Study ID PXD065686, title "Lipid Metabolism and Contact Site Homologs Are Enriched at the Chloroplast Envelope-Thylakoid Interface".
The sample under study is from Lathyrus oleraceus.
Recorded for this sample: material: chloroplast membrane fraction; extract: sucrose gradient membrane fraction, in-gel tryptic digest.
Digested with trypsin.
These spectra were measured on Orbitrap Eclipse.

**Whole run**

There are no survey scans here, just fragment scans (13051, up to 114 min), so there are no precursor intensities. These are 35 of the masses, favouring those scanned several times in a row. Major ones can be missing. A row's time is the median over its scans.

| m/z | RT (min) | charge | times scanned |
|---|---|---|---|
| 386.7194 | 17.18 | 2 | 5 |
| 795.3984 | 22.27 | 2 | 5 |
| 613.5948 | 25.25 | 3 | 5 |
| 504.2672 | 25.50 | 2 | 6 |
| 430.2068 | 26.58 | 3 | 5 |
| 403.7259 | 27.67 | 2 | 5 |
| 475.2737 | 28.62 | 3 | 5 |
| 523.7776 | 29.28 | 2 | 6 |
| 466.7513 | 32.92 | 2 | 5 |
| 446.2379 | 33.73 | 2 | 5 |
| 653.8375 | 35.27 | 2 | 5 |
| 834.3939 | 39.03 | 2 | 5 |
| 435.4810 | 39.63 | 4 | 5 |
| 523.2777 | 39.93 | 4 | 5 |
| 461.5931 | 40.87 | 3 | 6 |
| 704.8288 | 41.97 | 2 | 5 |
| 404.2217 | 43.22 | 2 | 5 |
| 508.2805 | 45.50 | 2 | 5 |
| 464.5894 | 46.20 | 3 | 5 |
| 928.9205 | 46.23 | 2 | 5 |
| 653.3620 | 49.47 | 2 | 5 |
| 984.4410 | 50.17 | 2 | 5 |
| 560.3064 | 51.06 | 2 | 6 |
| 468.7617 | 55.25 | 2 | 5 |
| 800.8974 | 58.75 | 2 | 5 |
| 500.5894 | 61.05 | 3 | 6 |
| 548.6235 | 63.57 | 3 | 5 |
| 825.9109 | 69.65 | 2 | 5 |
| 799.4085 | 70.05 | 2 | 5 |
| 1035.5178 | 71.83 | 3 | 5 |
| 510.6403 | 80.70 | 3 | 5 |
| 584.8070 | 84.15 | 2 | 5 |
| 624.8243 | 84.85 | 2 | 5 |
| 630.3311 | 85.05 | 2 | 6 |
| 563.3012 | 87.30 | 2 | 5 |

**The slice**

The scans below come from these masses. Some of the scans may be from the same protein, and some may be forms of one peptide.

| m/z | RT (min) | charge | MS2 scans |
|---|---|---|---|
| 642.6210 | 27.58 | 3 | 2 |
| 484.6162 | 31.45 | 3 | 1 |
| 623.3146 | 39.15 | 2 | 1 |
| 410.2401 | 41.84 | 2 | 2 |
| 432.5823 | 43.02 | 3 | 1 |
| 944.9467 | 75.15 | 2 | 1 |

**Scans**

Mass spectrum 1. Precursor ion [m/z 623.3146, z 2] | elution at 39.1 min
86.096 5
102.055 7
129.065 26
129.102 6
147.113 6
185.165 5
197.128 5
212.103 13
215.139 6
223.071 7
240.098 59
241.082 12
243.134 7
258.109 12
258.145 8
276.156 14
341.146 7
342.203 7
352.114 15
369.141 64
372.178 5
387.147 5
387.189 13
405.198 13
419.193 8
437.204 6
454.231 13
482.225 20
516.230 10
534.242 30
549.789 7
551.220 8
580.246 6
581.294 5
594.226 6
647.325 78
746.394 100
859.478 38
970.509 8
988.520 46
Explained peaks: 147.11 is y1 | 276.16 is y2 | 405.20 is y3 | 534.24 is y4 | 647.33 is y5 | 746.39 is y6 | 859.48 is y7 | 988.52 is y8 | 258.11 is b2 | 387.15 is b3 | 129.10 is y1-H2O | 258.15 is y2-H2O | 387.19 is y3-H2O | 516.23 is y4-H2O | 970.51 is y8-H2O | 549.79 is y9-H2O^2 | 240.10 is b2-H2O | 241.08 is b2-NH3 | 369.14 is b3-H2O | 482.23 is b4-H2O | 581.29 is b5-H2O | 102.06 is a1 | 215.14 is int EI-CO | 243.13 is int EI | 342.20 is int EIV | 372.18 is int LEE | 86.10 is immonium L/I
Assignment: EQEIVLEEEK [99%]
Protein: Tocopherol O-methyltransferase (KIW84_060660, A0A9D4W3I7)

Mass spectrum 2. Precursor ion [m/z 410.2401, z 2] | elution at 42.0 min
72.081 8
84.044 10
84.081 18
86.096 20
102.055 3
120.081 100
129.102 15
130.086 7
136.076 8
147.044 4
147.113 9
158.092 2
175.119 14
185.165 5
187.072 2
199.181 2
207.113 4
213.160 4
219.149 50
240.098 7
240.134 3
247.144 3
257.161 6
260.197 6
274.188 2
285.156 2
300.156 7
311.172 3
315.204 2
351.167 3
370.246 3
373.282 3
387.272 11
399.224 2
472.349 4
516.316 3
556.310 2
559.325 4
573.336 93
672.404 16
Explained peaks: 175.12 is y1 | 274.19 is y2 | 387.27 is y3 | 516.32 is y4 | 573.34 is y5 | 672.40 is y6 | 247.14 is b2 | 158.09 is y1-NH3 | 257.16 is y2-NH3 | 370.25 is y3-NH3 | 556.31 is y5-NH3 | 219.15 is a2 | 185.17 is int LV-CO | 187.07 is int GE | 213.16 is int LV | 300.16 is int GEL | 399.22 is int VGEL | 72.08 is immonium V | 84.04 is immonium E-H2O | 86.10 is immonium L/I | 102.06 is immonium E | 120.08 is immonium F
Assignment: FVGELVR [99%]
Protein: Tocopherol O-methyltransferase (KIW84_060660, A0A9D4W3I7)

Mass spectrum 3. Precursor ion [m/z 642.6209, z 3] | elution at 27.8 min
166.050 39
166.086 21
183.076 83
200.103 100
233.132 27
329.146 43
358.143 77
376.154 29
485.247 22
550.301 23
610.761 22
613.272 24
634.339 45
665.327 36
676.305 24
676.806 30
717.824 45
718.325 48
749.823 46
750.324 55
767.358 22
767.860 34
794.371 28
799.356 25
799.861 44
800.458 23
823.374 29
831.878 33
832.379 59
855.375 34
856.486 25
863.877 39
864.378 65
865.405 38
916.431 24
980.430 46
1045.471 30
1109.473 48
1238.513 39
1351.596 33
Explained peaks: 550.30 is y4 | 665.33 is y5 | 794.37 is y6 | 865.41 is y7 | 980.43 is y8 | 1109.47 is y9 | 1238.51 is y10 | 1351.60 is y11 | 676.31 is y11^2 | 749.82 is y12^2 | 799.36 is y13^2 | 863.88 is y14^2 | 200.10 is b2 | 329.15 is b3 | 916.43 is y8-CH4SO | 1045.47 is y9-CH4SO | 610.76 is y10-H2O^2 | 717.82 is y12-CH4SO^2 | 767.36 is y13-CH4SO^2 | 831.88 is y14-CH4SO^2 | 183.08 is b2-NH3 | 358.14 is int EVM[Oxidation]-H2O | 376.15 is int EVM[Oxidation] | 676.81 is y11^2 isotope | 718.33 is y12-CH4SO^2 isotope | 750.32 is y12^2 isotope | 767.86 is y13-CH4SO^2 isotope | 799.86 is y13^2 isotope | 832.38 is y14-CH4SO^2 isotope | 864.38 is y14^2 isotope
Assignment: AQEVM[Oxidation]LEEDAEDM[Oxidation]QKK [99%]
Protein: signal-recognition-particle GTPase (KIW84_031312, A0A9D4XQV9)

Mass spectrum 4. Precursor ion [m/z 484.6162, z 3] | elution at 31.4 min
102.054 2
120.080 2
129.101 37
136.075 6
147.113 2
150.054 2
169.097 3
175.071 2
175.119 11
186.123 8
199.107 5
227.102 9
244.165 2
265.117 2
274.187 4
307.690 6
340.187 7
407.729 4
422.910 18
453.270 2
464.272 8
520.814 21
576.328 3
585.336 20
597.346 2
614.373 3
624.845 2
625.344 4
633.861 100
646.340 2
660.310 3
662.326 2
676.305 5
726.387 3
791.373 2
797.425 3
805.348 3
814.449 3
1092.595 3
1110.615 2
Explained peaks: 175.12 is y1 | 614.37 is y5 | 307.69 is y5^2 | 814.45 is y7 | 407.73 is y7^2 | 464.27 is y8^2 | 520.81 is y9^2 | 585.34 is y10^2 | 633.86 is y11^2 | 422.91 is y11^3 | 186.12 is b2 | 597.35 is y5-NH3 | 726.39 is y6-NH3 | 797.43 is y7-NH3 | 576.33 is y10-H2O^2 | 625.34 is y11-NH3^2 | 169.10 is b2-NH3 | 199.11 is int PE-CO | 227.10 is int PE | 340.19 is int PEL | 453.27 is int PELL | 102.05 is immonium E
Assignment: GKPELLAESPVRR [99%]
Protein: signal-recognition-particle GTPase (KIW84_031312, A0A9D4XQV9)

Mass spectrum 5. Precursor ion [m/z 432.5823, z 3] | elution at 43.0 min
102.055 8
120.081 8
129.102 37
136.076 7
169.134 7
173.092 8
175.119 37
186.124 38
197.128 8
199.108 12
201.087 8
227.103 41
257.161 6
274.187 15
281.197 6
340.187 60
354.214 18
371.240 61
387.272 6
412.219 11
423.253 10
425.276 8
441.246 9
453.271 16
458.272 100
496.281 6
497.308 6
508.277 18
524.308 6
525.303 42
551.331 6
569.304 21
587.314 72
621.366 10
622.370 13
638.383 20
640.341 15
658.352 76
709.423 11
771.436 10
Compared with scan 4, this peptide measures about 156.10 Da lighter. Recurring here: that scan's b2 and y1. Shifted by that mass: scan 4's y5 to 458.27 (y4 here), y7 to 658.35 (y6 here).
Explained peaks: 175.12 is y1 | 274.19 is y2 | 371.24 is y3 | 458.27 is y4 | 587.31 is y5 | 658.35 is y6 | 771.44 is y7 | 186.12 is b2 | 412.22 is b4 | 525.30 is b5 | 638.38 is b6 | 709.42 is b7 | 257.16 is y2-NH3 | 354.21 is y3-NH3 | 441.25 is y4-NH3 | 569.30 is y5-H2O | 640.34 is y6-H2O | 508.28 is b5-NH3 | 621.37 is b6-NH3 | 497.31 is a5 | 169.13 is int PV-CO | 173.09 is int AE-CO | 197.13 is int PV | 199.11 is int PE-CO | 201.09 is int AE | 227.10 is int PE | 340.19 is int PEL | 453.27 is int PELL | 524.31 is int PELLA | 102.06 is immonium E
Assignment: GKPELLAESPVR [98%]
Protein: signal-recognition-particle GTPase (KIW84_031312, A0A9D4XQV9)

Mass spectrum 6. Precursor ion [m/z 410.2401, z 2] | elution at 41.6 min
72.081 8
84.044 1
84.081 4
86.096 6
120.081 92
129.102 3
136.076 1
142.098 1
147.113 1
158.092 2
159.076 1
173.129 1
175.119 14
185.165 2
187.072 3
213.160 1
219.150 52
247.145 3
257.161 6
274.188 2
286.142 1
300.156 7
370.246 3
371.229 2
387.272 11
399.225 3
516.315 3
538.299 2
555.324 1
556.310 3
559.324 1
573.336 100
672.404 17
Same precursor as scan 2 and at about the same time. Recurring here: scan 2's b2, y1, y2, y3, y4, y5 and y6.
Explained peaks: 175.12 is y1 | 274.19 is y2 | 387.27 is y3 | 516.32 is y4 | 573.34 is y5 | 672.40 is y6 | 247.15 is b2 | 158.09 is y1-NH3 | 257.16 is y2-NH3 | 370.25 is y3-NH3 | 555.32 is y5-H2O | 556.31 is y5-NH3 | 219.15 is a2 | 159.08 is int GE-CO | 185.17 is int LV-CO | 187.07 is int GE | 213.16 is int LV | 286.14 is int VGE | 300.16 is int GEL | 399.23 is int VGEL | 72.08 is immonium V | 84.04 is immonium E-H2O | 86.10 is immonium L/I | 120.08 is immonium F
Assignment: FVGELVR [99%]
Protein: Tocopherol O-methyltransferase (KIW84_060660, A0A9D4W3I7)

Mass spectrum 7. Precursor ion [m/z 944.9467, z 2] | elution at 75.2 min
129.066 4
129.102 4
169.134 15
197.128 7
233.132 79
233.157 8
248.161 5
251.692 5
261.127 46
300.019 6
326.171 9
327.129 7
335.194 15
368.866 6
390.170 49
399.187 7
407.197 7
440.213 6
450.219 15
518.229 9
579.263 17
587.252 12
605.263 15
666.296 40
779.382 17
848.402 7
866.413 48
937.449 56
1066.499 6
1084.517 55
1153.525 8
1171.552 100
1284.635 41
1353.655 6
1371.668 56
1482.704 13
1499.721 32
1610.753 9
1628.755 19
Explained peaks: 248.16 is y2 | 335.19 is y3 | 450.22 is y4 | 579.26 is y5 | 666.30 is y6 | 779.38 is y7 | 866.41 is y8 | 937.45 is y9 | 1084.52 is y10 | 1171.55 is y11 | 1284.64 is y12 | 1371.67 is y13 | 1499.72 is y14 | 1628.76 is y15 | 261.13 is b2 | 390.17 is b3 | 518.23 is b4 | 605.26 is b5 | 129.10 is y1-H2O | 848.40 is y8-H2O | 1066.50 is y10-H2O | 1353.66 is y13-H2O | 1482.70 is y14-NH3 | 1610.75 is y15-H2O | 197.13 is b2-CH4SO | 326.17 is b3-CH4SO | 587.25 is b5-H2O | 233.13 is a2
Assignment: M[Oxidation]IEQSLSFASLSEDSTK [99%]
Protein: Tocopherol O-methyltransferase (KIW84_060660, A0A9D4W3I7)

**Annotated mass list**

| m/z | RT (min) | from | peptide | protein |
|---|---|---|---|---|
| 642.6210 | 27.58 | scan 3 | AQEVM[Oxidation]LEEDAEDM[Oxidation]QKK | signal-recognition-particle GTPase (A0A9D4XQV9) |
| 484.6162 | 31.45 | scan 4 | GKPELLAESPVRR | signal-recognition-particle GTPase (A0A9D4XQV9) |
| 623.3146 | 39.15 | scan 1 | EQEIVLEEEK | Tocopherol O-methyltransferase (A0A9D4W3I7) |
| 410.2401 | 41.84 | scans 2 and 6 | FVGELVR | Tocopherol O-methyltransferase (A0A9D4W3I7) |
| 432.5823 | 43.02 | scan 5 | GKPELLAESPVR | signal-recognition-particle GTPase (A0A9D4XQV9) |
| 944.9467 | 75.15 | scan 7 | M[Oxidation]IEQSLSFASLSEDSTK | Tocopherol O-methyltransferase (A0A9D4W3I7) |

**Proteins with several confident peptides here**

- Scans 1, 2, 6 and 7: 3 peptides of Tocopherol O-methyltransferase (KIW84_060660, A0A9D4W3I7). These scans cover residues 56-65, 114-130 and 218-224 of its 354 residues.
- Scans 3, 4 and 5: 3 peptides of signal-recognition-particle GTPase (KIW84_031312, A0A9D4XQV9). These scans cover residues 377-392 and 457-469 of its 561 residues.